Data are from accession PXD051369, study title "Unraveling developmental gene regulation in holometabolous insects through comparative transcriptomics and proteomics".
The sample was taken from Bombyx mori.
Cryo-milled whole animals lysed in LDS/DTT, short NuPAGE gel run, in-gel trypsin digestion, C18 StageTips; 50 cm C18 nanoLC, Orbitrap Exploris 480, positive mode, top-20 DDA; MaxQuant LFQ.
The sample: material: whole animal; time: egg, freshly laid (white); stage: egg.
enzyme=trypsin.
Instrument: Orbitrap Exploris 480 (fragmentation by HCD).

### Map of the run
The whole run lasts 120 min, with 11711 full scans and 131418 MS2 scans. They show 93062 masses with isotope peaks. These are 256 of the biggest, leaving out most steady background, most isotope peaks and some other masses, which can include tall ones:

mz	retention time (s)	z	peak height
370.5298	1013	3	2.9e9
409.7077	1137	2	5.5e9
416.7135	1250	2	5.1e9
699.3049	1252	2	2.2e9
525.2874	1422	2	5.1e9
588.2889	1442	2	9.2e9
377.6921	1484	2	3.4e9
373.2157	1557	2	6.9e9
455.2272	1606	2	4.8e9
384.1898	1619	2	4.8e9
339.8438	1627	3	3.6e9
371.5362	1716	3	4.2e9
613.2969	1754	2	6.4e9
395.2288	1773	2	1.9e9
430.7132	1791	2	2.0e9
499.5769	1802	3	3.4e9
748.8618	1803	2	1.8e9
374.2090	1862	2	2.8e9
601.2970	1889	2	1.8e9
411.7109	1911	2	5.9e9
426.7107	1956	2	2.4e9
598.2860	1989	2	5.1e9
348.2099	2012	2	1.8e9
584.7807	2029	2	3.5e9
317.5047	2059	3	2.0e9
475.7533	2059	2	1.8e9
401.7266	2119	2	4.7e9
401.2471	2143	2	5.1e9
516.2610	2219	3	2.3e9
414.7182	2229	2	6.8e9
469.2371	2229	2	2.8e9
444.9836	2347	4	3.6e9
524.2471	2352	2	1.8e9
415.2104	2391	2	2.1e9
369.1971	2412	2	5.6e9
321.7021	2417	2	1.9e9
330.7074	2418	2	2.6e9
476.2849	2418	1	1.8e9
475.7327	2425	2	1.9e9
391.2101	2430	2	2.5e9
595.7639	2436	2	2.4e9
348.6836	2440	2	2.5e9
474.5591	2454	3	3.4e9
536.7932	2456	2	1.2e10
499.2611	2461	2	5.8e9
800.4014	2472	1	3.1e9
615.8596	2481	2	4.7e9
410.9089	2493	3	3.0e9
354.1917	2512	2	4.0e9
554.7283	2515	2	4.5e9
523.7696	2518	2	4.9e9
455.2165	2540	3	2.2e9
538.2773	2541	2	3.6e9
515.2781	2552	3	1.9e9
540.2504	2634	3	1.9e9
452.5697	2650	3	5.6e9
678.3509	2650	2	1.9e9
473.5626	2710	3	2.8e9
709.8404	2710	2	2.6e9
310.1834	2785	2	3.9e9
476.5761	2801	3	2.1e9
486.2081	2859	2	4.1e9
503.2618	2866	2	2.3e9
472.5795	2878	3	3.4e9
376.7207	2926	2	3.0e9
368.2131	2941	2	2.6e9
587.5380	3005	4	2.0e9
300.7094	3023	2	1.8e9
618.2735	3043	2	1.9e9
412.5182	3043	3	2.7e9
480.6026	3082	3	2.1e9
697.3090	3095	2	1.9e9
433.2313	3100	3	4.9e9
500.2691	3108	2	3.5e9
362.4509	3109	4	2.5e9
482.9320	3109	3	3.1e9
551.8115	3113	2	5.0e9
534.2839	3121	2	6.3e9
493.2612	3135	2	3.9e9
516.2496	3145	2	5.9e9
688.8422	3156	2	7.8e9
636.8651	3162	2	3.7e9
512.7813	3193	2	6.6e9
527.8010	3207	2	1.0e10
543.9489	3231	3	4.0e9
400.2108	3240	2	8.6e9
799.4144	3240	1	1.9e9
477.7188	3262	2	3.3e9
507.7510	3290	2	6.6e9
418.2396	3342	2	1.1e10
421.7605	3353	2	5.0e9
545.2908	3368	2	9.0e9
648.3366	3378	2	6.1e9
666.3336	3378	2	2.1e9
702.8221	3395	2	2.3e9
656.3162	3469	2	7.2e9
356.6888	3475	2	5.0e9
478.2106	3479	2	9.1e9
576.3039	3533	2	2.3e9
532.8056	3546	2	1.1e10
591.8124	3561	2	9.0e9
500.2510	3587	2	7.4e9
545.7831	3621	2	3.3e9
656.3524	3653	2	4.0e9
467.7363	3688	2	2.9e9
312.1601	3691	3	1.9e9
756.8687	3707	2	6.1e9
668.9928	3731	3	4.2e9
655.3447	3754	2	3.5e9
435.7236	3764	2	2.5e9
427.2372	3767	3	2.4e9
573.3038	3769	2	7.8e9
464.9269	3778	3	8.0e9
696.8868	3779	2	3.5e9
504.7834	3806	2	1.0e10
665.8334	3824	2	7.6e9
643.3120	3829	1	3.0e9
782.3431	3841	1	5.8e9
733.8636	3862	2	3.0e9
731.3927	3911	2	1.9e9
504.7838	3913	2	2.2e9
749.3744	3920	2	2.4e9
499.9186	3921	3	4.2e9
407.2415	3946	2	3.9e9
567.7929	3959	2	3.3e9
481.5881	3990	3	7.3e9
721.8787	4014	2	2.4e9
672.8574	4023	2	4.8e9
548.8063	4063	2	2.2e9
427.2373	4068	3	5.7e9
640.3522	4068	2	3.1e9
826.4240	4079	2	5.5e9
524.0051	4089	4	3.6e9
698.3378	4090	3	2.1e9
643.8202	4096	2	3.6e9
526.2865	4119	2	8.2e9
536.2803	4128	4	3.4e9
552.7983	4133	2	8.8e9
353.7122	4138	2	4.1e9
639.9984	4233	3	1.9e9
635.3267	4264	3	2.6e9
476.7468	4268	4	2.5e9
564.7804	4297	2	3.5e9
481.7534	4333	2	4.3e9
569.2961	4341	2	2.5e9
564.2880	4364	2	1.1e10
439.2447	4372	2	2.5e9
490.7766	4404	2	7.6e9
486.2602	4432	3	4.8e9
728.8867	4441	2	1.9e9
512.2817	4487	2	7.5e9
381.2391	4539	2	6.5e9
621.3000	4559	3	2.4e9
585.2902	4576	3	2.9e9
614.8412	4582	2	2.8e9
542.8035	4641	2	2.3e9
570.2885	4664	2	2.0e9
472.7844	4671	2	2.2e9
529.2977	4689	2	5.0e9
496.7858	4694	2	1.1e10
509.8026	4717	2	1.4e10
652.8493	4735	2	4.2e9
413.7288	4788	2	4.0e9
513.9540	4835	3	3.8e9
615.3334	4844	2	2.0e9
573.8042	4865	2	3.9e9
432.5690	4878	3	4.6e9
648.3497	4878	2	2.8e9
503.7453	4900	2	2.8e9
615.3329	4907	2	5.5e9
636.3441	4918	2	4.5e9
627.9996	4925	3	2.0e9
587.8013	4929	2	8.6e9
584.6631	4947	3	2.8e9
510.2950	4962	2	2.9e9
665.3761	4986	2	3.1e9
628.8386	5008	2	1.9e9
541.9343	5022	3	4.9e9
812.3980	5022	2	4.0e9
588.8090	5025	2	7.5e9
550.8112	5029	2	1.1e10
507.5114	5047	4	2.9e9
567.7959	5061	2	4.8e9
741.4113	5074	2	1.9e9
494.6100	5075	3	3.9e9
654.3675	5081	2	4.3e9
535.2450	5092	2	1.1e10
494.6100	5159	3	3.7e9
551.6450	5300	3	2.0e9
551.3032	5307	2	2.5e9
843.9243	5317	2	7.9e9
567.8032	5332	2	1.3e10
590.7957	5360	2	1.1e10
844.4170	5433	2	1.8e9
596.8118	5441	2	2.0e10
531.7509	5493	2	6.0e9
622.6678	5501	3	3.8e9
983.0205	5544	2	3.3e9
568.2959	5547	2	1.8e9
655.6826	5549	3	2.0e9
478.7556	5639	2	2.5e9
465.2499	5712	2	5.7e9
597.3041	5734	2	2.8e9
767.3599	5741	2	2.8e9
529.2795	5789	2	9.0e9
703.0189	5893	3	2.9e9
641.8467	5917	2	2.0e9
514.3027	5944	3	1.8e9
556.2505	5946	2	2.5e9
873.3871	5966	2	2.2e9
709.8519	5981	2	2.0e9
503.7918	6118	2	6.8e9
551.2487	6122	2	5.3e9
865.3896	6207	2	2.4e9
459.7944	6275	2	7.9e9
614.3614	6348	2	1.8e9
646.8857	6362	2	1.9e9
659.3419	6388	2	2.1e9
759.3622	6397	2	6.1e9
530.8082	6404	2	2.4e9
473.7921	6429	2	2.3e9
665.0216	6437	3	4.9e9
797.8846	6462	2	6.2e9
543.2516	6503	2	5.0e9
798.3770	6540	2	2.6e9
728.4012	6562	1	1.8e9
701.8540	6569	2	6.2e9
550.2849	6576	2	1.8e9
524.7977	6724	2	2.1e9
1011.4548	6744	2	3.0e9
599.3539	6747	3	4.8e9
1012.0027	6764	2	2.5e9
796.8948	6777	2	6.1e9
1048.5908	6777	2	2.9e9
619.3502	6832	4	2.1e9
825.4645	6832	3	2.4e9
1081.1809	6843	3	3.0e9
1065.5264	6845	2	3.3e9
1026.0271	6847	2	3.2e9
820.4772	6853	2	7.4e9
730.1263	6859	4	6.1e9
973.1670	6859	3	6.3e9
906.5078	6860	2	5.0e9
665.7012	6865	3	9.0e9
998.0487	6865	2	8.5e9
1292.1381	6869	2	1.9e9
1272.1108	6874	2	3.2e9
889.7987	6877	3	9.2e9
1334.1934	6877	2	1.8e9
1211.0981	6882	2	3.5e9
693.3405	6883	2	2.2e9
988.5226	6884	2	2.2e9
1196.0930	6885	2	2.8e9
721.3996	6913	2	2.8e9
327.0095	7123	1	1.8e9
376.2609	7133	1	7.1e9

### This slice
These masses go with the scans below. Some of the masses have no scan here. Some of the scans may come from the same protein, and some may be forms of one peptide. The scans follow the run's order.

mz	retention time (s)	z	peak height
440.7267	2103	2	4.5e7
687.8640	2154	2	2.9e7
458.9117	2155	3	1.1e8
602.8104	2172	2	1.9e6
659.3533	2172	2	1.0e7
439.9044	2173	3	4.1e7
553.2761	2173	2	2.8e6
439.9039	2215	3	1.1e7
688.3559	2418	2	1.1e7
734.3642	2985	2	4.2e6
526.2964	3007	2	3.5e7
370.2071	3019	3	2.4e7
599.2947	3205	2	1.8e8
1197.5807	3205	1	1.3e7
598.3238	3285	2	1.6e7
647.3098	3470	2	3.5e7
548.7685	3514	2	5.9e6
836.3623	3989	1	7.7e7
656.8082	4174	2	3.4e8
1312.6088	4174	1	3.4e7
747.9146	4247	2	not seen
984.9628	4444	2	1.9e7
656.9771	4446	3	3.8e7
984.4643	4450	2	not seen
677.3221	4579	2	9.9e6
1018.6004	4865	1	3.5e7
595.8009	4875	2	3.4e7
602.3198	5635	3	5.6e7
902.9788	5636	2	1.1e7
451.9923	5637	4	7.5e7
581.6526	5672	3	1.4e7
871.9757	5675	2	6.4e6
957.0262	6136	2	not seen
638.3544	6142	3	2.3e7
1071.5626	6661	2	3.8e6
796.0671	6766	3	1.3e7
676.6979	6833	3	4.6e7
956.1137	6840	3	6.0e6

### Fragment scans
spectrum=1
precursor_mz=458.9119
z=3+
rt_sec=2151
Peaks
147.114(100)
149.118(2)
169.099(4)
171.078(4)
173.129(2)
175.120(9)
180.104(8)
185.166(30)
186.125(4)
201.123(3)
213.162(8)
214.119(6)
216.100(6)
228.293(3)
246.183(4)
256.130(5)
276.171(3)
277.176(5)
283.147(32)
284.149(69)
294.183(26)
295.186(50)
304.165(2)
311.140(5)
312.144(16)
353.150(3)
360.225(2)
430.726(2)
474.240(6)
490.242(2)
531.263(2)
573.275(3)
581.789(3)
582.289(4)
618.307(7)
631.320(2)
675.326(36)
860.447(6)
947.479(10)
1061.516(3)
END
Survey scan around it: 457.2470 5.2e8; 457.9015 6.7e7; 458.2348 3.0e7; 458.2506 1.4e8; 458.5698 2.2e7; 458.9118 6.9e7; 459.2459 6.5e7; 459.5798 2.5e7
Labelled peaks: 175.120 = y1 | 304.165 = y2 | 490.242 = y3 | 618.307 = y5 | 675.326 = y6 | 860.447 = y7 | 430.726 = y7 2+ | 947.479 = y8 | 474.240 = y8 2+ | 1061.516 = y9 | 531.263 = y9 2+ | 581.789 = y10 2+ | 631.320 = y11 2+ | 213.162 = b2 | 573.275 = y10-NH3 2+ | 185.166 = a2 | 582.289 = y10 2+ iso1
Best hit: IVTNSK[+57.0215]GGAWER
P(correct): 0.75

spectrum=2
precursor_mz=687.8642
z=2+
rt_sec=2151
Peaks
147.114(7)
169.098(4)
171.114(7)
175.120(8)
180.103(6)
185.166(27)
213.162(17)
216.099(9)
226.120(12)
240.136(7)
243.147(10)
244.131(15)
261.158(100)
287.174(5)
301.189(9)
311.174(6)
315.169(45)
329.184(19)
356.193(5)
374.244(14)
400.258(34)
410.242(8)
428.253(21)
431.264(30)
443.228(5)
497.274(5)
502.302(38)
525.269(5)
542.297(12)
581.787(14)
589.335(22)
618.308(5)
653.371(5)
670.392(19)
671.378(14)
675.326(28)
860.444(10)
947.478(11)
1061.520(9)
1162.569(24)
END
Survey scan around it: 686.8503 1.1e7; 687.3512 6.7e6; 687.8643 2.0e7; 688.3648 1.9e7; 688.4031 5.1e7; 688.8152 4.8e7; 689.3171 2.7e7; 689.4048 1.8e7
Labelled peaks: 175.120 = y1 | 618.308 = y5 | 675.326 = y6 | 860.444 = y7 | 947.478 = y8 | 1061.520 = y9 | 1162.569 = y10 | 581.787 = y10 2+ | 213.162 = b2 | 428.253 = b4 | 410.242 = b4-H2O | 497.274 = b5-H2O | 185.166 = a2 | 400.258 = a4 | 315.169 = VTN internal
Best hit: IVTNSK[+57.0215]GGAWER
P(correct): 0.75

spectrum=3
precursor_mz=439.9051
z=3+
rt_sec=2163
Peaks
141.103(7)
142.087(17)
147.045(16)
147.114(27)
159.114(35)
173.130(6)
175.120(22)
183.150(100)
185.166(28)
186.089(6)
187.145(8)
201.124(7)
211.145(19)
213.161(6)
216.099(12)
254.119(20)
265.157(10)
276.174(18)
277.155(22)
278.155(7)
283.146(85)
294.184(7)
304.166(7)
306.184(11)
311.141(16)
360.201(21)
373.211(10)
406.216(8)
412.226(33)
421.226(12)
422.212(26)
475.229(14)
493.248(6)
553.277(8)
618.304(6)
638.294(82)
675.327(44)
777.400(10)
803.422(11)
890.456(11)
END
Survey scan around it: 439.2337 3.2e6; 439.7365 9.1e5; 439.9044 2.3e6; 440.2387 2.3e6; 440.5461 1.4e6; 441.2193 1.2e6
Labelled peaks: 175.120 = y1 | 304.166 = y2 | 618.304 = y5 | 675.327 = y6 | 803.422 = y7 | 890.456 = y8 | 553.277 = y10 2+ | 213.161 = b2 | 185.166 = a2
Best hit: IVTNSKGGAWER
P(correct): 0.99

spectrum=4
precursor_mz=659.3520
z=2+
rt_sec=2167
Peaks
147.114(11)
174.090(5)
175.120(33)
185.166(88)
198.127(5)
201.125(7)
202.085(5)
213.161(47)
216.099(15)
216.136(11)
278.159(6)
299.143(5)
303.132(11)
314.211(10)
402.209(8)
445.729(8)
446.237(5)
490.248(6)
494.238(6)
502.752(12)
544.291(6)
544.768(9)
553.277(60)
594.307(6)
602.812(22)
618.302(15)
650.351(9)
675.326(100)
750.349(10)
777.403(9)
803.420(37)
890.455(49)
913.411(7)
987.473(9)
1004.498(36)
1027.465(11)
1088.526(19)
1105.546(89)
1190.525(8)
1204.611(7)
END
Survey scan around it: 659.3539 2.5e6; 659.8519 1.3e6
The same neutral mass as scan 3, at another charge and at about the same time. Recurring here: scan 3's b2, y1, y5, y6, y7, y8 and y10 2+.
Labelled peaks: 175.120 = y1 | 490.248 = y3 | 618.302 = y5 | 675.326 = y6 | 803.420 = y7 | 402.209 = y7 2+ | 890.455 = y8 | 445.729 = y8 2+ | 1004.498 = y9 | 502.752 = y9 2+ | 1105.546 = y10 | 553.277 = y10 2+ | 1204.611 = y11 | 602.812 = y11 2+ | 213.161 = b2 | 314.211 = b3 | 987.473 = y9-NH3 | 494.238 = y9-NH3 2+ | 1088.526 = y10-NH3 | 544.768 = y10-NH3 2+ | 185.166 = a2 | 650.351 = precursor-H2O 2+ | 174.090 = NS-CO internal | 198.127 = SK-H2O internal | 201.125 = VT internal | 202.085 = NS internal | 216.099 = TN internal | 216.136 = SK internal | 303.132 = TNS internal
Best hit: IVTNSKGGAWER
P(correct): 0.99
Likely interfering peptide: KYNYGAETNMK (2+, m/z 659.81): 147.114 = y1 | 750.349 = y7 | 913.411 = y8 | 1027.465 = y9 | 1190.525 = y10

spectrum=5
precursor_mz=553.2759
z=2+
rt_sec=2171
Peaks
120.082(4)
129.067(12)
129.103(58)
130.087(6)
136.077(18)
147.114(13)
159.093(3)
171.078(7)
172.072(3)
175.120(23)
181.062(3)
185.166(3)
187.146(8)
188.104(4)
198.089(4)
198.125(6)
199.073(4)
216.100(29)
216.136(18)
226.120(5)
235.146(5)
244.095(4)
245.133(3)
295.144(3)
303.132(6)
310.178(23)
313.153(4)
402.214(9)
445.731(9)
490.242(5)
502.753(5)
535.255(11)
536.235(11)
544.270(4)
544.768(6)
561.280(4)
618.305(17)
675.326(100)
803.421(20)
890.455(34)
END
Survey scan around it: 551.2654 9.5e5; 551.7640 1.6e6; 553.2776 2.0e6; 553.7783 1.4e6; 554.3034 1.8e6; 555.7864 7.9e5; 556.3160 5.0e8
Against scan 4, the neutral mass is about 212.15 Da lighter. The two peak together, so the shorter may have broken off the longer in the ion source. Recurring here: scan 4's y3, y5, y6, y7, y7 2+, y8, y8 2+ and y9 2+.
Labelled peaks: 175.120 = y1 | 490.242 = y3 | 561.280 = y4 | 618.305 = y5 | 675.326 = y6 | 803.421 = y7 | 402.214 = y7 2+ | 890.455 = y8 | 445.731 = y8 2+ | 502.753 = y9 2+ | 216.100 = b2 | 303.132 = b3 | 198.089 = b2-H2O | 199.073 = b2-NH3 | 188.104 = a2 | 544.270 = precursor-H2O 2+ | 544.768 = precursor-NH3 2+ | 129.067 = GA internal | 198.125 = SK-H2O internal | 216.136 = SK internal | 159.093 = W immonium
Best hit: TNSKGGAWER
P(correct): 0.99

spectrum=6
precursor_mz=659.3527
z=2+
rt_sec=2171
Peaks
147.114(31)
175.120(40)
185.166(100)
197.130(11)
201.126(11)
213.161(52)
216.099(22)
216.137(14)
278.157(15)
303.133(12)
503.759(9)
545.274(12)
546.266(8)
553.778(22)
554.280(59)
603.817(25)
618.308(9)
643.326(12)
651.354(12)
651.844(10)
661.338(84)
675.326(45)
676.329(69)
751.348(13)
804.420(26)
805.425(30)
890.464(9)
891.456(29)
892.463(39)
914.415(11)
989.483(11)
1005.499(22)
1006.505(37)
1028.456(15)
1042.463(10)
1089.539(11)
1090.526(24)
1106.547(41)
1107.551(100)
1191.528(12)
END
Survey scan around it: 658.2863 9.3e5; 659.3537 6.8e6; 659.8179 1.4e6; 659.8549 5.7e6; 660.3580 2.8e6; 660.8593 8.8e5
Same precursor as scan 4 and at about the same time. Recurring here: that scan's b2, y1, y5 and y6.
Labelled peaks: 175.120 = y1 | 618.308 = y5 | 675.326 = y6 | 213.161 = b2 | 185.166 = a2 | 303.133 = TNS internal
Best hit: IVTNSKGGAWER
P(correct): 0.90

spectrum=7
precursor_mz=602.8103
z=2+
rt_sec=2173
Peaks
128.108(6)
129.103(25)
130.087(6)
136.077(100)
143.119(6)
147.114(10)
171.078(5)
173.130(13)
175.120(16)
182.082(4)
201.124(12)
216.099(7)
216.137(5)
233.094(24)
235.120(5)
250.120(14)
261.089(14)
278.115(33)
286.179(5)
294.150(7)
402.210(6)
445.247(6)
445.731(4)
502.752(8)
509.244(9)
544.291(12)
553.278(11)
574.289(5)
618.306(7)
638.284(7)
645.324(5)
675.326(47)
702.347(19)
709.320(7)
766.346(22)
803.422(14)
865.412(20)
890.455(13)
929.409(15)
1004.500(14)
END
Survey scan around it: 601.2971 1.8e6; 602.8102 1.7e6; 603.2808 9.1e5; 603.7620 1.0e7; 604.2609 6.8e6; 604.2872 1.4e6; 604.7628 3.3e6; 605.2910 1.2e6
Compared with scan 5, this peptide measures about 99.07 Da heavier. The two peak together, so the shorter may have broken off the longer in the ion source. Recurring here: scan 5's y1, y5, y6, y7, y8, y8 2+ and y9 2+.
Labelled peaks: 175.120 = y1 | 618.306 = y5 | 675.326 = y6 | 803.422 = y7 | 890.455 = y8 | 445.731 = y8 2+ | 1004.500 = y9 | 502.752 = y9 2+ | 553.278 = y10 2+ | 201.124 = b2 | 173.130 = a2
Best hit: VTNSKGGAWER
P(correct): 0.99

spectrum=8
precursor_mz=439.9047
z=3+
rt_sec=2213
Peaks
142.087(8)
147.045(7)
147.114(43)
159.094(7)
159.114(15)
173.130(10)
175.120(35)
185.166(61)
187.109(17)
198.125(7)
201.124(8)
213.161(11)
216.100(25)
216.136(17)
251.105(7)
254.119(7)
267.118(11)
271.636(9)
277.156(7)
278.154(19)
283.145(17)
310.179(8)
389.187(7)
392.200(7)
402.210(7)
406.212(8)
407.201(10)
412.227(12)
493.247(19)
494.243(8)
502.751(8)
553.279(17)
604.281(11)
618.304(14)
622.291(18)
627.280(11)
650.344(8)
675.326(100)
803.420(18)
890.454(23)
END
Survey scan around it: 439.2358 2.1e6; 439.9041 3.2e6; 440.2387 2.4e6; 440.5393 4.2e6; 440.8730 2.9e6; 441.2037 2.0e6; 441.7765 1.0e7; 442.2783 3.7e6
The same precursor as scan 3. The peaks in common include scan 3's b2, y1, y5, y6, y7, y8 and y10 2+.
Labelled peaks: 175.120 = y1 | 618.304 = y5 | 675.326 = y6 | 803.420 = y7 | 402.210 = y7 2+ | 890.454 = y8 | 502.751 = y9 2+ | 553.279 = y10 2+ | 213.161 = b2 | 494.243 = y9-NH3 2+ | 185.166 = a2 | 173.130 = VT-CO internal | 198.125 = SK-H2O internal | 201.124 = VT internal | 216.100 = TN internal | 216.136 = SK internal | 159.094 = W immonium
Best hit: IVTNSKGGAWER
P(correct): 0.99

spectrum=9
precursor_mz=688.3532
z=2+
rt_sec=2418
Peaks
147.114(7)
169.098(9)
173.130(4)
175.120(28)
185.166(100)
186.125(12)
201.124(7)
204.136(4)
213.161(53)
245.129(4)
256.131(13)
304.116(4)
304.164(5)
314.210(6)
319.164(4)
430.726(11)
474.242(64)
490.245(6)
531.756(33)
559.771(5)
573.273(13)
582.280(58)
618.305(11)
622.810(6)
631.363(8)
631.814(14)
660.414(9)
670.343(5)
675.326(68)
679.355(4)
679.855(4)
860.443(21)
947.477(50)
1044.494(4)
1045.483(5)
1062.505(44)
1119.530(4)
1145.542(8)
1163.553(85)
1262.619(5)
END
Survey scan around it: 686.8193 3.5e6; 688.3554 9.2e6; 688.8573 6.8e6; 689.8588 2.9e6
Against scan 3, this peptide measures about 58.00 Da heavier. Recurring here: that scan's b2, y1, y2, y5 and y6. Moved by the same mass, divided by the ion's charge: that scan's y10 2+ to 582.280.
Labelled peaks: 175.120 = y1 | 304.164 = y2 | 490.245 = y3 | 618.305 = y5 | 675.326 = y6 | 1062.505 = y9 | 531.756 = y9 2+ | 1163.553 = y10 | 582.280 = y10 2+ | 1262.619 = y11 | 631.814 = y11 2+ | 213.161 = b2 | 314.210 = b3 | 1044.494 = y9-H2O | 1045.483 = y9-NH3 | 1145.542 = y10-H2O | 573.273 = y10-H2O 2+ | 622.810 = y11-H2O 2+ | 185.166 = a2 | 679.355 = precursor-H2O 2+ | 173.130 = VT-CO internal | 201.124 = VT internal | 679.855 = precursor-H2O 2+ iso1
Best hit: IVTNSK[+58.0055]GGAWER
P(correct): 0.70

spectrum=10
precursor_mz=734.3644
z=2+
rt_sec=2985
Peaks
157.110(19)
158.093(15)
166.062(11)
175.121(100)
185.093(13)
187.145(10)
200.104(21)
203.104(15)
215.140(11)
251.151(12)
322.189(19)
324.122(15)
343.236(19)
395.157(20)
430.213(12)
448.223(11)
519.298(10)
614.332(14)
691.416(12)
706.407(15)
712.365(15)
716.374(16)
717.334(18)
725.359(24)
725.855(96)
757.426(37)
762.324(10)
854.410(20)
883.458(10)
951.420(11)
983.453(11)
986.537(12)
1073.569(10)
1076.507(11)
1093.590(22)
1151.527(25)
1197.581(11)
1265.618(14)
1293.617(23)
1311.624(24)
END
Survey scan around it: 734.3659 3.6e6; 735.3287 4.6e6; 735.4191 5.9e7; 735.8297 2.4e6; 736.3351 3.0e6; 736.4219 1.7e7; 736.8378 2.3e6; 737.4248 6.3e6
Labelled peaks: 175.121 = y1 | 854.410 = y8 | 983.453 = y9 | 1197.581 = y11 | 1311.624 = y12 | 614.332 = b5 | 1293.617 = b12 | 157.110 = y1-H2O | 158.093 = y1-NH3 | 1076.507 = b10-NH3 | 1265.618 = a12 | 725.359 = precursor-H2O 2+ | 725.855 = precursor-NH3 2+ | 187.145 = TI-CO internal | 215.140 = TI internal
Best hit: RNTIEASFSSAER
P(correct): 0.85

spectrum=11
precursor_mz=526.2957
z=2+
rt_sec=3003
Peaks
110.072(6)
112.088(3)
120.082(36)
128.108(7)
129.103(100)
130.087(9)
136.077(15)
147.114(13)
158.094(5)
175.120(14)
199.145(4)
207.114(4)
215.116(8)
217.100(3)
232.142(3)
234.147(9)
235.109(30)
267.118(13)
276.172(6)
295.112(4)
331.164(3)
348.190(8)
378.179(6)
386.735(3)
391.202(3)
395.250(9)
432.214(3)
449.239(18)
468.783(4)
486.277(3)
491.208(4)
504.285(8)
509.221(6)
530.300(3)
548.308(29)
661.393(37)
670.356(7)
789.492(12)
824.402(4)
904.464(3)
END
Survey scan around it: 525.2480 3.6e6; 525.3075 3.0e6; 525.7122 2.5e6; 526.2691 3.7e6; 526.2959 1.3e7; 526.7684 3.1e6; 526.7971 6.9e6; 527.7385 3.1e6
Labelled peaks: 147.114 = y1 | 234.147 = y2 | 348.190 = y3 | 449.239 = y4 | 548.308 = y5 | 661.393 = y6 | 789.492 = y7 | 395.250 = y7 2+ | 468.783 = y8 2+ | 391.202 = b3 | 504.285 = b4 | 129.103 = y1-H2O | 130.087 = y1-NH3 | 331.164 = y3-NH3 | 432.214 = y4-NH3 | 530.300 = y5-H2O | 386.735 = y7-NH3 2+ | 486.277 = b4-H2O | 235.109 = a2 | 276.172 = FK internal | 120.082 = F immonium
Best hit: DFKIVTNSK
P(correct): 0.99

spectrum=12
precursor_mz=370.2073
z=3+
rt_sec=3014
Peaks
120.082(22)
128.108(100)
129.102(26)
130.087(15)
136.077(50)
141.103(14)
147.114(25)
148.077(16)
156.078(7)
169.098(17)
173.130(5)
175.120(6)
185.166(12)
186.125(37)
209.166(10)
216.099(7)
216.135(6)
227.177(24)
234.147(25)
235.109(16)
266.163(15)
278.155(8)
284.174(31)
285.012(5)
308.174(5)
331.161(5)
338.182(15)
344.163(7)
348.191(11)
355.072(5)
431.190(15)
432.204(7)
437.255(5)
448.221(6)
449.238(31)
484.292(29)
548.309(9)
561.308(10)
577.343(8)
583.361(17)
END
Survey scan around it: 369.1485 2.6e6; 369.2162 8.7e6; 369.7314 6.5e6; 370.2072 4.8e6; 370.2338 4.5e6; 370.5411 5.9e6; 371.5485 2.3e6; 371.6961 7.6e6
Labelled peaks: 147.114 = y1 | 234.147 = y2 | 348.191 = y3 | 449.238 = y4 | 548.309 = y5 | 448.221 = b3 | 561.308 = b4 | 129.102 = y1-H2O | 130.087 = y1-NH3 | 216.135 = y2-H2O | 331.161 = y3-NH3 | 216.099 = b3-NH3 2+ | 235.109 = a2 | 120.082 = F immonium
Best hit: DFK[+57.0215]IVTNSK
P(correct): 0.50
Also possible: [+57.0215]-DFKIVTNSK [0.15]; D[+57.0215]FKIVTNSK [0.05]
Positional isomers that this scan does not fully resolve.

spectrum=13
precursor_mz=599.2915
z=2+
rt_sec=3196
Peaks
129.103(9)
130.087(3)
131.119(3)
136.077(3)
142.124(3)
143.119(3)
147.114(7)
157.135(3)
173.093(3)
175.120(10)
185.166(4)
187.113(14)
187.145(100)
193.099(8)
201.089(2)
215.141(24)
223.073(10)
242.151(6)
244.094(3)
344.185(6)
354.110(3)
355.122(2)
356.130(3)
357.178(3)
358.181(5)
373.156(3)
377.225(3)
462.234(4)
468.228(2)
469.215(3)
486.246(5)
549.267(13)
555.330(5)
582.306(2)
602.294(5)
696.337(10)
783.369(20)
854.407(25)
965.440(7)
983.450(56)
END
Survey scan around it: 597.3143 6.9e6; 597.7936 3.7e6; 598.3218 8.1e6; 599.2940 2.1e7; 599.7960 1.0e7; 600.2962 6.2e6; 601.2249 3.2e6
Compared with scan 10, this peptide measures about 270.15 Da lighter. Shared peaks include scan 10's y1, y8 and y9. Moved by the same mass: scan 10's b5 to 344.185 (b3 here).
Labelled peaks: 175.120 = y1 | 462.234 = y4 | 549.267 = y5 | 696.337 = y6 | 783.369 = y7 | 854.407 = y8 | 983.450 = y9 | 215.141 = b2 | 344.185 = b3 | 965.440 = y9-H2O | 187.145 = a2 | 173.093 = EA-CO internal | 201.089 = EA internal
Best hit: TIEASFSSAER
P(correct): 0.99

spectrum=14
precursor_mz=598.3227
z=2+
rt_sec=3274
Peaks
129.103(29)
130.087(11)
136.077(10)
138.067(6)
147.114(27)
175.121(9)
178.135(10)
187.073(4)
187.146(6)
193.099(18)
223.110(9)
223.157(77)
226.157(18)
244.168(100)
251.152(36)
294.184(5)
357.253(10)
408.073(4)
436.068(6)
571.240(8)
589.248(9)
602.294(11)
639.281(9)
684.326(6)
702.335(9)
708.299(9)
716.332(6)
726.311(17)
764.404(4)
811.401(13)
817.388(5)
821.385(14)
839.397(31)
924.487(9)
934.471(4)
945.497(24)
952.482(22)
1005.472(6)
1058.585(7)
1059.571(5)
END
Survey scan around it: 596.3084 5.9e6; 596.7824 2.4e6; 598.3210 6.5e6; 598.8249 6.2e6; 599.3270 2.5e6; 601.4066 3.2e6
Labelled peaks: 147.114 = y1 | 244.168 = y2 | 357.253 = y3 | 945.497 = y9 | 1058.585 = y10 | 251.152 = b2 | 639.281 = b6 | 726.311 = b7 | 839.397 = b8 | 952.482 = b9 | 129.103 = y1-H2O | 130.087 = y1-NH3 | 226.157 = y2-H2O | 708.299 = b7-H2O | 821.385 = b8-H2O | 934.471 = b9-H2O | 223.157 = a2 | 811.401 = a8 | 924.487 = a9
Best hit: HIGSEDSLLPK
P(correct): 0.99

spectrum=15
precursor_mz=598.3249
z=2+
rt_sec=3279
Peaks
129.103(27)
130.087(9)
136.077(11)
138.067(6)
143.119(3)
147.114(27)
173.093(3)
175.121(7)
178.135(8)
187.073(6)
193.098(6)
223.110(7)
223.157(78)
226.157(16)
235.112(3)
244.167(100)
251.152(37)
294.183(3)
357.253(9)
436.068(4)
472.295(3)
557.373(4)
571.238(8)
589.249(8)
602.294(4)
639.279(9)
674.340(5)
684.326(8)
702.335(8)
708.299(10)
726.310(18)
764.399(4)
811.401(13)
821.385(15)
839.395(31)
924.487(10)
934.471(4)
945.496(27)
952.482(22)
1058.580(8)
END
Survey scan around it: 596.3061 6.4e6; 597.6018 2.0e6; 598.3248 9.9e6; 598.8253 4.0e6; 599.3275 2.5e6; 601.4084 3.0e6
Same precursor as scan 14 and at about the same time. The peaks in common include that scan's b7, b8, b9, y1, y2, y3, y9 and y10.
Labelled peaks: 147.114 = y1 | 244.167 = y2 | 357.253 = y3 | 557.373 = y5 | 945.496 = y9 | 1058.580 = y10 | 251.152 = b2 | 639.279 = b6 | 726.310 = b7 | 839.395 = b8 | 952.482 = b9 | 129.103 = y1-H2O | 130.087 = y1-NH3 | 226.157 = y2-H2O | 708.299 = b7-H2O | 821.385 = b8-H2O | 934.471 = b9-H2O | 223.157 = a2 | 811.401 = a8 | 924.487 = a9
Best hit: HIGSEDSLLPK
P(correct): 0.99

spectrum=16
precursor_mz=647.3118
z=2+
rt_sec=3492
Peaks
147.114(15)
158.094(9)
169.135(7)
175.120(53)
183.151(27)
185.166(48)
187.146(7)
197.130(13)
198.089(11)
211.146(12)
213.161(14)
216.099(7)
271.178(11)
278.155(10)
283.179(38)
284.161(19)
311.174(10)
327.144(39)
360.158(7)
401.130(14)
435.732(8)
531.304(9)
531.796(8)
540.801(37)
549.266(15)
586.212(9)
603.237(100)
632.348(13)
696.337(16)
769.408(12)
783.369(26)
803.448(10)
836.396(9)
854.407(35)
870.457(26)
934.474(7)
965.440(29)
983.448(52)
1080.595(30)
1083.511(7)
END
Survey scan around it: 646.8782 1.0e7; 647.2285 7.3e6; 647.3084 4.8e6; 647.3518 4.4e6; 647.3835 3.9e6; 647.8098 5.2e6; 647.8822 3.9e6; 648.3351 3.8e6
Relative to scan 13, the neutral mass is about 96.04 Da heavier. The peaks in common include scan 13's y1, y5, y6, y7, y8 and y9. Moved by the same mass: scan 13's b2 to 311.174 (b3 here).
Labelled peaks: 175.120 = y1 | 549.266 = y5 | 696.337 = y6 | 783.369 = y7 | 854.407 = y8 | 983.448 = y9 | 198.089 = b2 | 311.174 = b3 | 158.094 = y1-NH3 | 836.396 = y8-H2O | 965.440 = y9-H2O | 283.179 = a3
Best hit: NT[-18.0106]IEASFSSAER
P(correct): 0.50
Also possible: NTIE[-18.0106]ASFSSAER [0.15]
Positional isomers that this scan does not fully resolve.

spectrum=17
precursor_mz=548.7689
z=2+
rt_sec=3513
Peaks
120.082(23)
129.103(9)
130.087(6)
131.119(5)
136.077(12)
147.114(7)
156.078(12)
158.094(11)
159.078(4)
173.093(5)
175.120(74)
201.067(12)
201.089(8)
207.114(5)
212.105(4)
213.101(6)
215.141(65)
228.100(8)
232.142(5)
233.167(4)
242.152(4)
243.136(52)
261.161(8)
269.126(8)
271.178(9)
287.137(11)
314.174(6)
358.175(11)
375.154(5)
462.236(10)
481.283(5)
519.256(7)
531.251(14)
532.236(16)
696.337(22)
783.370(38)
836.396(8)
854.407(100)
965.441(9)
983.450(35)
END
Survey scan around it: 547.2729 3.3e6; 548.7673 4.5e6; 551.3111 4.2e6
Compared with scan 13, the neutral mass is about 101.05 Da lighter. Recurring here: scan 13's y1, y4, y6, y7, y8 and y9. Moved by the same mass: scan 13's b3 to 243.136 (b2 here).
Labelled peaks: 175.120 = y1 | 462.236 = y4 | 696.337 = y6 | 783.370 = y7 | 854.407 = y8 | 983.450 = y9 | 243.136 = b2 | 314.174 = b3 | 158.094 = y1-NH3 | 287.137 = y2-NH3 | 358.175 = y3-NH3 | 531.251 = y5-H2O | 532.236 = y5-NH3 | 836.396 = y8-H2O | 965.441 = y9-H2O | 215.141 = a2 | 159.078 = AS internal | 173.093 = EA-CO internal | 201.089 = EA internal | 375.154 = SSAE internal | 120.082 = F immonium
Best hit: IEASFSSAER
P(correct): 0.99

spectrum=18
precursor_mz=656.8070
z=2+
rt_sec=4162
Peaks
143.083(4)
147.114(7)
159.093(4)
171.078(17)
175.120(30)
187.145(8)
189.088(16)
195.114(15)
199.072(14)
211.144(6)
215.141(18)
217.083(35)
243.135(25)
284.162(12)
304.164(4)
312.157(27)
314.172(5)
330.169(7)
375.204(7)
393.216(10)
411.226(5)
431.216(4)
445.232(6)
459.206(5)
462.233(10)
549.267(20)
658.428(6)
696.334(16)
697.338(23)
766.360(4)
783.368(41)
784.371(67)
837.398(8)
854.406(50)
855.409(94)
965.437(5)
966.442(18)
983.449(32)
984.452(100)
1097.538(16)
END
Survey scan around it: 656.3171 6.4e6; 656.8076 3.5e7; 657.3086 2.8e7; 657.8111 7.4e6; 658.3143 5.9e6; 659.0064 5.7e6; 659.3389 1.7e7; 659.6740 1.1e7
Against scan 13, the neutral mass is about 115.03 Da heavier. Recurring here: scan 13's y1, y4, y5, y6, y7, y8 and y9. Shifted by that mass: scan 13's b2 to 330.169 (b3 here).
Labelled peaks: 175.120 = y1 | 304.164 = y2 | 375.204 = y3 | 462.233 = y4 | 549.267 = y5 | 696.334 = y6 | 783.368 = y7 | 854.406 = y8 | 983.449 = y9 | 217.083 = b2 | 330.169 = b3 | 965.437 = y9-H2O | 199.072 = b2-H2O | 312.157 = b3-H2O | 189.088 = a2 | 314.172 = IEA internal
Best hit: N[+0.9840]TIEASFSSAER
P(correct): 0.98

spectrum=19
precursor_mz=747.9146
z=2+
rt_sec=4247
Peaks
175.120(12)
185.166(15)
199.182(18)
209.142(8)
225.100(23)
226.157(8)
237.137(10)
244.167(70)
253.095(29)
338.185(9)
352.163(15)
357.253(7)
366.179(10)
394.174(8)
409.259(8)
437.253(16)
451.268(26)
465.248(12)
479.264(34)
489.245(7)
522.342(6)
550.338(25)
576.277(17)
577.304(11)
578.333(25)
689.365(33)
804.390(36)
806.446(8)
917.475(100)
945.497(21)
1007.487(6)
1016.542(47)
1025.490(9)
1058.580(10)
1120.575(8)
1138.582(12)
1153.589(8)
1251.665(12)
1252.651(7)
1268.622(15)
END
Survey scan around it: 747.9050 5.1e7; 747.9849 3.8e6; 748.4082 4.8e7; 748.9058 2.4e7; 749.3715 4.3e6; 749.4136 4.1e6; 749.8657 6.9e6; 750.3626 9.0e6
Against scan 15, the neutral mass is about 299.18 Da heavier. The peaks in common include scan 15's y2, y3, y9 and y10. Shifted by that mass: scan 15's b2 to 550.338 (b5 here), b7 to 1025.490 (b10 here), b8 to 1138.582 (b11 here), b9 to 1251.665 (b12 here).
Labelled peaks: 244.167 = y2 | 357.253 = y3 | 945.497 = y9 | 1058.580 = y10 | 437.253 = b4 | 550.338 = b5 | 1025.490 = b10 | 1138.582 = b11 | 1251.665 = b12 | 226.157 = y2-H2O | 1007.487 = b10-H2O | 1120.575 = b11-H2O | 185.166 = a2 | 409.259 = a4 | 522.342 = a5 | 338.185 = ISH internal | 451.268 = ISHI internal
Best hit: VISHIGSEDSLLPK
P(correct): 0.85

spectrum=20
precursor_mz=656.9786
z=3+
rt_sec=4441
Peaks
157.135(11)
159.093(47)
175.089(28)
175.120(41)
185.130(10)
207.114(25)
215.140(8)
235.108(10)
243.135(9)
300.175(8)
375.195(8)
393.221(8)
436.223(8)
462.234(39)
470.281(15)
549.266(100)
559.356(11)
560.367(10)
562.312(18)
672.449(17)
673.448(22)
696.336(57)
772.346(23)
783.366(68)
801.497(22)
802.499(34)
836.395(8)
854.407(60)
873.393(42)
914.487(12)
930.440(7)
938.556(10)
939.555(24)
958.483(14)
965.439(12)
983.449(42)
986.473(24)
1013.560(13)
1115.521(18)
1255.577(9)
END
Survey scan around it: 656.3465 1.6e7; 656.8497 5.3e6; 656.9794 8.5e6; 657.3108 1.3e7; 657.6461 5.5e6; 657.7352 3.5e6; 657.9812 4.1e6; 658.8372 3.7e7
Against scan 18, the neutral mass is about 656.31 Da heavier. Recurring here: that scan's y1, y4, y5, y6, y7, y8 and y9. Shifted by that mass: scan 18's b2 to 873.393 (b8 here), b3 to 986.473 (b9 here).
Labelled peaks: 175.120 = y1 | 462.234 = y4 | 549.266 = y5 | 696.336 = y6 | 783.366 = y7 | 854.407 = y8 | 983.449 = y9 | 772.346 = b7 | 873.393 = b8 | 986.473 = b9 | 1115.521 = b10 | 836.395 = y8-H2O | 965.439 = y9-H2O | 1255.577 = b12-H2O | 958.483 = a9 | 207.114 = SF-CO internal | 215.140 = TI internal | 235.108 = SF internal | 243.135 = IE internal | 159.093 = W immonium
Best hit: GGAWERN[+0.9840]TIEASFSSAER
P(correct): 0.90

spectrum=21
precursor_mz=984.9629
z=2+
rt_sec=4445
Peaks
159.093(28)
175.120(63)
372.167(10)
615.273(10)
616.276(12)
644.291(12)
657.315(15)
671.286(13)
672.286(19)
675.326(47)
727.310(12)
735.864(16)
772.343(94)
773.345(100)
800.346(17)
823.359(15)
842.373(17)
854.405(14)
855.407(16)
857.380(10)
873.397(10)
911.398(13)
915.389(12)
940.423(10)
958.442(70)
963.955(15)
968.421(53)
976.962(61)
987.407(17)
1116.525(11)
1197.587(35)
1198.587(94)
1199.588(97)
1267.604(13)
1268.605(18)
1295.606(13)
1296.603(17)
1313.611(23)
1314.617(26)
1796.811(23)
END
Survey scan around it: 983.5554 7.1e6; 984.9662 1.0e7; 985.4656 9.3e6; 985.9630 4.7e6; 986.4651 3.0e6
Same neutral mass as scan 20, at another charge and at about the same time. Recurring here: scan 20's b7, b8, y1 and y8.
Labelled peaks: 175.120 = y1 | 854.405 = y8 | 1197.587 = y11 | 372.167 = b4 | 657.315 = b6 | 772.343 = b7 | 873.397 = b8 | 159.093 = W immonium
Best hit: GGAWERN[+0.9840]TIEASFSSAER
P(correct): 0.90

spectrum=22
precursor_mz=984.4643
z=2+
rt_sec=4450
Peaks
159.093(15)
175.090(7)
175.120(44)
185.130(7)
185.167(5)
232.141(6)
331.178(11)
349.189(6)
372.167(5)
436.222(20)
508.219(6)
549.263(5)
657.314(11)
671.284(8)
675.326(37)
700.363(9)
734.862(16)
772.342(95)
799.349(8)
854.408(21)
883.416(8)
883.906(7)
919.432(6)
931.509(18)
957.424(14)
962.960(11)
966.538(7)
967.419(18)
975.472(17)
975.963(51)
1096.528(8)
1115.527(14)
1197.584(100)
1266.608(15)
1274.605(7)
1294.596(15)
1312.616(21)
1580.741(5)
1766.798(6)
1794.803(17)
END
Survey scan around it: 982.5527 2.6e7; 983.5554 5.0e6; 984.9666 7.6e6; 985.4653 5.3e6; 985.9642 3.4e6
Compared with scan 21, this peptide measures about 1.00 Da lighter. Shared peaks include scan 21's b4, b6, y1, y8 and y11.
Labelled peaks: 175.120 = y1 | 549.263 = y5 | 854.408 = y8 | 1096.528 = y10 | 1197.584 = y11 | 372.167 = b4 | 657.314 = b6 | 1294.596 = y12-NH3 | 883.416 = y15-NH3 2+ | 975.472 = precursor-H2O 2+ | 975.963 = precursor-NH3 2+ | 159.093 = W immonium
Best hit: GGAWERNTIEASFSSAER
P(correct): 0.90

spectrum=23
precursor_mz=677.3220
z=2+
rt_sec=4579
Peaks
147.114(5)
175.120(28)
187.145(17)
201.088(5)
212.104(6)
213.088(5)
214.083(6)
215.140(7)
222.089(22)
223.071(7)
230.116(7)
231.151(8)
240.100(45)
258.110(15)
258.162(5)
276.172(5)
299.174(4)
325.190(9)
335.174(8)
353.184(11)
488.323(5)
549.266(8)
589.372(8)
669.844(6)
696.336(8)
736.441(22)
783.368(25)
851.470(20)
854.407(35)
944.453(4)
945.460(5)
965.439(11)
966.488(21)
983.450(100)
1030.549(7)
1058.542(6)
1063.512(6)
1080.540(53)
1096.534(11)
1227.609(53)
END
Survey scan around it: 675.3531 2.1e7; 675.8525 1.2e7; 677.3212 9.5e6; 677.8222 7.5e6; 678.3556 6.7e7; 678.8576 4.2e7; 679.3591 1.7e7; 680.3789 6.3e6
Against scan 18, the neutral mass is about 41.03 Da heavier. Shared peaks include that scan's y1, y5, y6, y7, y8 and y9. Shifted by that mass: scan 18's b2 to 258.110.
Labelled peaks: 175.120 = y1 | 549.266 = y5 | 696.336 = y6 | 783.368 = y7 | 854.407 = y8 | 983.450 = y9 | 1096.534 = y10 | 258.110 = b2 | 965.439 = y9-H2O | 240.100 = b2-H2O | 353.184 = b3-H2O | 230.116 = a2 | 187.145 = TI-CO internal | 201.088 = EA internal | 215.140 = TI internal
Best hit: [+42.0106]-NTIEASFSSAER
P(correct): 0.85

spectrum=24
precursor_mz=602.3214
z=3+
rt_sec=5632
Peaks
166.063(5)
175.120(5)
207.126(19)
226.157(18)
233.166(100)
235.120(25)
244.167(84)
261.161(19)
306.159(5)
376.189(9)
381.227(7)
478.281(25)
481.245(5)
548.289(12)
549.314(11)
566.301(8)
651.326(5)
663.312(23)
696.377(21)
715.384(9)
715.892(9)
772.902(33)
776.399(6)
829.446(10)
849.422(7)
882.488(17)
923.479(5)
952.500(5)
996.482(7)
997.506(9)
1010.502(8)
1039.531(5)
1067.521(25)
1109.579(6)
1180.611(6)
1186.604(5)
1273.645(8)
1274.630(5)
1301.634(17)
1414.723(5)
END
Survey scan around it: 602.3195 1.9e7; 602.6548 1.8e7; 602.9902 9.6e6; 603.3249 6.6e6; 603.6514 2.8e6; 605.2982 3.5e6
Labelled peaks: 244.167 = y2 | 381.227 = y3 | 478.281 = y4 | 549.314 = y5 | 882.488 = y8 | 997.506 = y9 | 715.384 = y12 2+ | 772.902 = y13 2+ | 829.446 = y14 2+ | 261.161 = b2 | 376.189 = b3 | 923.479 = b7 | 1010.502 = b8 | 1109.579 = b9 | 226.157 = y2-H2O | 233.166 = a2 | 207.126 = PH-CO internal | 235.120 = PH internal | 306.159 = APH internal | 548.289 = DYLR internal | 715.892 = y12 2+ iso1
Best hit: FLDYLRDSVFAPHPK
P(correct): 0.99

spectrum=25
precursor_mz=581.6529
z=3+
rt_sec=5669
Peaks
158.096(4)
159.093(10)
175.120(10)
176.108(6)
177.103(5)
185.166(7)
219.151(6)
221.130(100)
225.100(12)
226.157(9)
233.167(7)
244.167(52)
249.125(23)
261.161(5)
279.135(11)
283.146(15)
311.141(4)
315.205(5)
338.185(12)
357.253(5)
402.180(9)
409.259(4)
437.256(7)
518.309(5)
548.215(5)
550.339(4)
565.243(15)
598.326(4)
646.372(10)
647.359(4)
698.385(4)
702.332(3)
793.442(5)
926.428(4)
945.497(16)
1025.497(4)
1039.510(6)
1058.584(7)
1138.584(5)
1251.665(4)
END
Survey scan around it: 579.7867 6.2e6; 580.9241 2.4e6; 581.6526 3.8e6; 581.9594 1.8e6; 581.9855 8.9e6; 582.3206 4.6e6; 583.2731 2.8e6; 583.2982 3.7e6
Relative to scan 19, the neutral mass is about 248.12 Da heavier. Recurring here: that scan's y2, y3, y9 and y10.
Labelled peaks: 244.167 = y2 | 357.253 = y3 | 945.497 = y9 | 1058.584 = y10 | 598.326 = y11 2+ | 698.385 = y13 2+ | 249.125 = b2 | 226.157 = y2-H2O | 221.130 = a2 | 225.100 = SH internal | 338.185 = ISH internal | 437.256 = VISH internal
Best hit: TFVISHIGSEDSLLPK
P(correct): 0.90

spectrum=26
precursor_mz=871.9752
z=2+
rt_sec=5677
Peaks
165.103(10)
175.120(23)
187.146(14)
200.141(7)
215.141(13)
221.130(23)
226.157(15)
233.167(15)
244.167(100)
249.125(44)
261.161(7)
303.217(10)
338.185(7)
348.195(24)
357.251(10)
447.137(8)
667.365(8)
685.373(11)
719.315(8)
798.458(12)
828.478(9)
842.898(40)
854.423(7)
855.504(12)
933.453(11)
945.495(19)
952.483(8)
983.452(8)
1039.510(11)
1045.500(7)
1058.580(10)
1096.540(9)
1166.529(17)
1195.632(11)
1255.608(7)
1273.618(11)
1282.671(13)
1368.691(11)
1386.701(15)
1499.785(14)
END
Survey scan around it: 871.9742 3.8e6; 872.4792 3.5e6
Same neutral mass as scan 25, at another charge and at about the same time. Recurring here: that scan's b2, y2, y3, y9 and y10.
Labelled peaks: 244.167 = y2 | 357.251 = y3 | 945.495 = y9 | 1058.580 = y10 | 1195.632 = y11 | 1282.671 = y12 | 249.125 = b2 | 348.195 = b3 | 685.373 = b6 | 798.458 = b7 | 1273.618 = b12 | 1386.701 = b13 | 1499.785 = b14 | 226.157 = y2-H2O | 667.365 = b6-H2O | 1255.608 = b12-H2O | 1368.691 = b13-H2O | 221.130 = a2 | 338.185 = ISH internal
Best hit: TFVISHIGSEDSLLPK
P(correct): 0.99

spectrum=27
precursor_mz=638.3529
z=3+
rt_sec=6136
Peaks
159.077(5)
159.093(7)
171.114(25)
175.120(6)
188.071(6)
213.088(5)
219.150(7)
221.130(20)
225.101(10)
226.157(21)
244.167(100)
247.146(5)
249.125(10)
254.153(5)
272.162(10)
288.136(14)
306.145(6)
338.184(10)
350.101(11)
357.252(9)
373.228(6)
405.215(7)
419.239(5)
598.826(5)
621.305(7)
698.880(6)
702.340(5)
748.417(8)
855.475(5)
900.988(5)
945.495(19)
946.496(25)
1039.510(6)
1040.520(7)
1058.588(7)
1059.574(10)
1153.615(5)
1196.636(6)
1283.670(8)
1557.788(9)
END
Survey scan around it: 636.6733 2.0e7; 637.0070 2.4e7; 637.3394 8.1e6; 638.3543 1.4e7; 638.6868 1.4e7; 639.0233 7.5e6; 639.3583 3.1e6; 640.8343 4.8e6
Against scan 25, this peptide measures about 170.10 Da heavier. The peaks in common include that scan's y2, y3, y9 and y10.
Labelled peaks: 244.167 = y2 | 357.252 = y3 | 945.495 = y9 | 1058.588 = y10 | 171.114 = b2 | 272.162 = b3 | 855.475 = b8 | 226.157 = y2-H2O | 254.153 = b3-H2O | 419.239 = b8-H2O 2+ | 159.077 = GT internal | 219.150 = FV-CO internal | 221.130 = TF-CO internal | 225.101 = SH internal | 247.146 = FV internal | 249.125 = TF internal | 288.136 = GTF-H2O internal | 306.145 = GTF internal | 338.184 = ISH internal | 405.215 = GTFV internal
Best hit: IGTFVISHIGSEDSLLPK
P(correct): 0.90

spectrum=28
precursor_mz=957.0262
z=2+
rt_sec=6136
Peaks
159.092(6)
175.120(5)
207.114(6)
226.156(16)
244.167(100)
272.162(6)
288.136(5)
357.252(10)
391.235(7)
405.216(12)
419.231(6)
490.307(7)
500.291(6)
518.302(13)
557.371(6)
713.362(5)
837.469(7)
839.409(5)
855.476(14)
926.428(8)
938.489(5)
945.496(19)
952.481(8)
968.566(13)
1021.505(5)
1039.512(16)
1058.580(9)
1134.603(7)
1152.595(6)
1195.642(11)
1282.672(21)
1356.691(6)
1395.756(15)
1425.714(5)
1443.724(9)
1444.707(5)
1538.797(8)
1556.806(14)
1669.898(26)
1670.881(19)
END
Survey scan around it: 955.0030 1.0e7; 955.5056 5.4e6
Same neutral mass as scan 27, at another charge and at about the same time. Shared peaks include scan 27's b3, b8, y2, y3, y9 and y10.
Labelled peaks: 244.167 = y2 | 357.252 = y3 | 557.371 = y5 | 945.496 = y9 | 1058.580 = y10 | 1195.642 = y11 | 1282.672 = y12 | 1395.756 = y13 | 272.162 = b3 | 419.231 = b4 | 518.302 = b5 | 855.476 = b8 | 968.566 = b9 | 1356.691 = b13 | 1443.724 = b14 | 1556.806 = b15 | 1669.898 = b16 | 226.156 = y2-H2O | 500.291 = b5-H2O | 837.469 = b8-H2O | 1425.714 = b14-H2O | 713.362 = b14-H2O 2+ | 1538.797 = b15-H2O | 391.235 = a4 | 490.307 = a5 | 405.216 = GTFV internal
Best hit: IGTFVISHIGSEDSLLPK
P(correct): 0.99

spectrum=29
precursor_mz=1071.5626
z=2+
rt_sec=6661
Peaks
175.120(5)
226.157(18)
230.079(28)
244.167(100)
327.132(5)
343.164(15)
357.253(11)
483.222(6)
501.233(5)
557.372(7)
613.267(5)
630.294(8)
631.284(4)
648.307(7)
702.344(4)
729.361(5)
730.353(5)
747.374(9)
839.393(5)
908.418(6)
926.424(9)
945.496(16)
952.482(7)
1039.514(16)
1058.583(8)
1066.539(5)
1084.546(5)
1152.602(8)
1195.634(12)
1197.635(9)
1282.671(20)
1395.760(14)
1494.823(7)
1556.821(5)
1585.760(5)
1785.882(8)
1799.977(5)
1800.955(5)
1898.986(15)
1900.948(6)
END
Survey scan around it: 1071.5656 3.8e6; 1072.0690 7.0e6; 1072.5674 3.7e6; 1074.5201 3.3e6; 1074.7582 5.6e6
Relative to scan 28, this peptide measures about 229.07 Da heavier. Shared peaks include that scan's y2, y3, y5, y9, y10, y11, y12 and y13. Moved by the same mass: scan 28's b3 to 501.233 (b5 here), b4 to 648.307 (b6 here), b5 to 747.374 (b7 here), b8 to 1084.546 (b10 here), b9 to 1197.635 (b11 here).
Labelled peaks: 244.167 = y2 | 357.253 = y3 | 557.372 = y5 | 945.496 = y9 | 1058.583 = y10 | 1195.634 = y11 | 1282.671 = y12 | 1395.760 = y13 | 1494.823 = y14 | 1799.977 = y17 | 230.079 = b2 | 343.164 = b3 | 501.233 = b5 | 648.307 = b6 | 747.374 = b7 | 1084.546 = b10 | 1197.635 = b11 | 1585.760 = b15 | 1785.882 = b17 | 226.157 = y2-H2O | 483.222 = b5-H2O | 630.294 = b6-H2O | 631.284 = b6-NH3 | 729.361 = b7-H2O | 730.353 = b7-NH3 | 1066.539 = b10-H2O
Best hit: NDIGTFVISHIGSEDSLLPK
P(correct): 0.99

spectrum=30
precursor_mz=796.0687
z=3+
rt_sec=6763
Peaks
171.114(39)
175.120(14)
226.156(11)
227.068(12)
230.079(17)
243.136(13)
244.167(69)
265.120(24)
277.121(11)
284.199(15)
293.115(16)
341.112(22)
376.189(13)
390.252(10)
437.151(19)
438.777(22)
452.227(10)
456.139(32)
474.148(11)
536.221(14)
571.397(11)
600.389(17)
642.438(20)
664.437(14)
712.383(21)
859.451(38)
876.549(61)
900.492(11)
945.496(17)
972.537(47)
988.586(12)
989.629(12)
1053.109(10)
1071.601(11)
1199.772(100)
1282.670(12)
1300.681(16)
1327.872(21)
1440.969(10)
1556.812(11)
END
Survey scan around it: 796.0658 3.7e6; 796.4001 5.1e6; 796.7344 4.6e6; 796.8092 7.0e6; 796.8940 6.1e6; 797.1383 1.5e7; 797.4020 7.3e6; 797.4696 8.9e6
Compared with scan 29, this peptide measures about 244.07 Da heavier. The peaks in common include that scan's y2, y9 and y12. Moved by the same mass: scan 29's b2 to 474.148 (b4 here).
Labelled peaks: 244.167 = y2 | 945.496 = y9 | 1282.670 = y12 | 900.492 = y17 2+ | 474.148 = b4 | 226.156 = y2-H2O | 227.068 = b2-H2O | 341.112 = b3-H2O | 456.139 = b4-H2O
Best hit: EDNDIGTFVISHIGSEDSLLPK
P(correct): 0.60

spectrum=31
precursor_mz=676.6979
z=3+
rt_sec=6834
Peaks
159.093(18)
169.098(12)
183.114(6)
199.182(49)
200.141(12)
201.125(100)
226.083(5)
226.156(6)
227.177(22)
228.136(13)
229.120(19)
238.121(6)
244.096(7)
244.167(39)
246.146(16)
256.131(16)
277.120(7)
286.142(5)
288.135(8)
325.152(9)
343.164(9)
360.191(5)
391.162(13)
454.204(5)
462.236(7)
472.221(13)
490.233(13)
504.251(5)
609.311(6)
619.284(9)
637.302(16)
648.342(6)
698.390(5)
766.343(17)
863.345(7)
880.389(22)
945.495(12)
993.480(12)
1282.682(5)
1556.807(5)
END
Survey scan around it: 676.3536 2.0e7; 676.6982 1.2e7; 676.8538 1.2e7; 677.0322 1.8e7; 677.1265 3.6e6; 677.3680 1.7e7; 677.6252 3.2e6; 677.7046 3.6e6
Compared with scan 29, this peptide measures about 114.04 Da lighter. Shared peaks include scan 29's y2, y9 and y12. Moved by the same mass: scan 29's b3 to 229.120 (b2 here).
Labelled peaks: 244.167 = y2 | 945.495 = y9 | 1282.682 = y12 | 698.390 = y13 2+ | 229.120 = b2 | 286.142 = b3 | 226.156 = y2-H2O | 201.125 = a2
Best hit: DIGTFVISHIGSEDSLLPK
P(correct): 0.90

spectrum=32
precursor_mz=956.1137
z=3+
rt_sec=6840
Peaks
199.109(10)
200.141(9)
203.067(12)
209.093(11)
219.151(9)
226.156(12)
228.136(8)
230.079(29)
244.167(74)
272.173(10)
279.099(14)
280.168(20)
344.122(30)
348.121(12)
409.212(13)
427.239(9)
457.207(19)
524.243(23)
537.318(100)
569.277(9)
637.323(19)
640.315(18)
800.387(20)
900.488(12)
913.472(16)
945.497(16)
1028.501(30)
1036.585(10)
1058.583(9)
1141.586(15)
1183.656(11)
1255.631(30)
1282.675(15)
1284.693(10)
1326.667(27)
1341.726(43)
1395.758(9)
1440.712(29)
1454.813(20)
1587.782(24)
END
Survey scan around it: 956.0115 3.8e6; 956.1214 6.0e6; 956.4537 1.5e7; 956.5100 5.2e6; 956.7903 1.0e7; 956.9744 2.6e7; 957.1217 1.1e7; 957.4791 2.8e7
Compared with scan 29, this peptide measures about 724.21 Da heavier. Shared peaks include scan 29's y2, y9, y10, y12 and y13.
Labelled peaks: 244.167 = y2 | 945.497 = y9 | 1058.583 = y10 | 1282.675 = y12 | 1395.758 = y13 | 900.488 = y17 2+ | 203.067 = b2 | 226.156 = y2-H2O | 348.121 = b3-H2O
Best hit: DSYDEDNDIGTFVISHIGSEDSLLPK
P(correct): 0.90

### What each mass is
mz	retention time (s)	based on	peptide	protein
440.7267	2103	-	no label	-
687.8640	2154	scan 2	IVTNSK[+57.0215]GGAWER (uncertain)	VG, if the peptide is right
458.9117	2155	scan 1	IVTNSK[+57.0215]GGAWER (uncertain)	VG, if the peptide is right
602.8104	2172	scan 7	VTNSKGGAWER	VG
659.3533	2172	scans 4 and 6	IVTNSKGGAWER	VG
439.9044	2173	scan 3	IVTNSKGGAWER	VG
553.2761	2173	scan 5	TNSKGGAWER	VG
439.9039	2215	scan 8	IVTNSKGGAWER	VG
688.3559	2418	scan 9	IVTNSK[+58.0055]GGAWER (uncertain)	VG, if the peptide is right
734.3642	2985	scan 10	RNTIEASFSSAER	VG
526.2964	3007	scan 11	DFKIVTNSK	VG
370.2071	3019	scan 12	DFK[+57.0215]IVTNSK (only a guess)	VG, if the peptide is right
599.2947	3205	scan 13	TIEASFSSAER	VG
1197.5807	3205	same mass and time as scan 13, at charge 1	TIEASFSSAER	VG
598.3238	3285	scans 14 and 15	HIGSEDSLLPK	VG
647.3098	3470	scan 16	NT[-18.0106]IEASFSSAER (uncertain)	VG, if the peptide is right
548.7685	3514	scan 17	IEASFSSAER	VG
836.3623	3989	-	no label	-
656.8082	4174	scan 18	N[+0.9840]TIEASFSSAER	VG
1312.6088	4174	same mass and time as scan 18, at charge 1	N[+0.9840]TIEASFSSAER	VG
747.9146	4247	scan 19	VISHIGSEDSLLPK	VG
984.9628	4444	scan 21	GGAWERN[+0.9840]TIEASFSSAER	VG
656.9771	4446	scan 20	GGAWERN[+0.9840]TIEASFSSAER	VG
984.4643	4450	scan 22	GGAWERNTIEASFSSAER	VG
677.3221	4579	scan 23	[+42.0106]-NTIEASFSSAER	VG
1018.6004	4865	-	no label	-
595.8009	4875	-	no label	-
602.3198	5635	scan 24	FLDYLRDSVFAPHPK	VG
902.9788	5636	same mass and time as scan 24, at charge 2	FLDYLRDSVFAPHPK	VG
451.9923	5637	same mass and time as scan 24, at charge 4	FLDYLRDSVFAPHPK	VG
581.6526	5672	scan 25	TFVISHIGSEDSLLPK	VG
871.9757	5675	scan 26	TFVISHIGSEDSLLPK	VG
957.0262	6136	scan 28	IGTFVISHIGSEDSLLPK	VG
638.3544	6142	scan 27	IGTFVISHIGSEDSLLPK	VG
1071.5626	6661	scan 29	NDIGTFVISHIGSEDSLLPK	VG
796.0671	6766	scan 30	EDNDIGTFVISHIGSEDSLLPK (uncertain)	VG, if the peptide is right
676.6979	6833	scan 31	DIGTFVISHIGSEDSLLPK	VG
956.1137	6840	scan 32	DSYDEDNDIGTFVISHIGSEDSLLPK	VG

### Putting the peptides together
- Scans 3, 4, 5, 6, 7, 8, 10, 11, 13, 14, 15, 17, 18, 19, 20, 21, 22, 23, 24, 25, 26, 27, 28, 29, 31 and 32: 17 peptides of Vitellogenin (VG, Q27309). These scans cover residues 785-852 of its 1782 residues. Scans 1, 2, 9, 12, 16 and 30 may belong here too.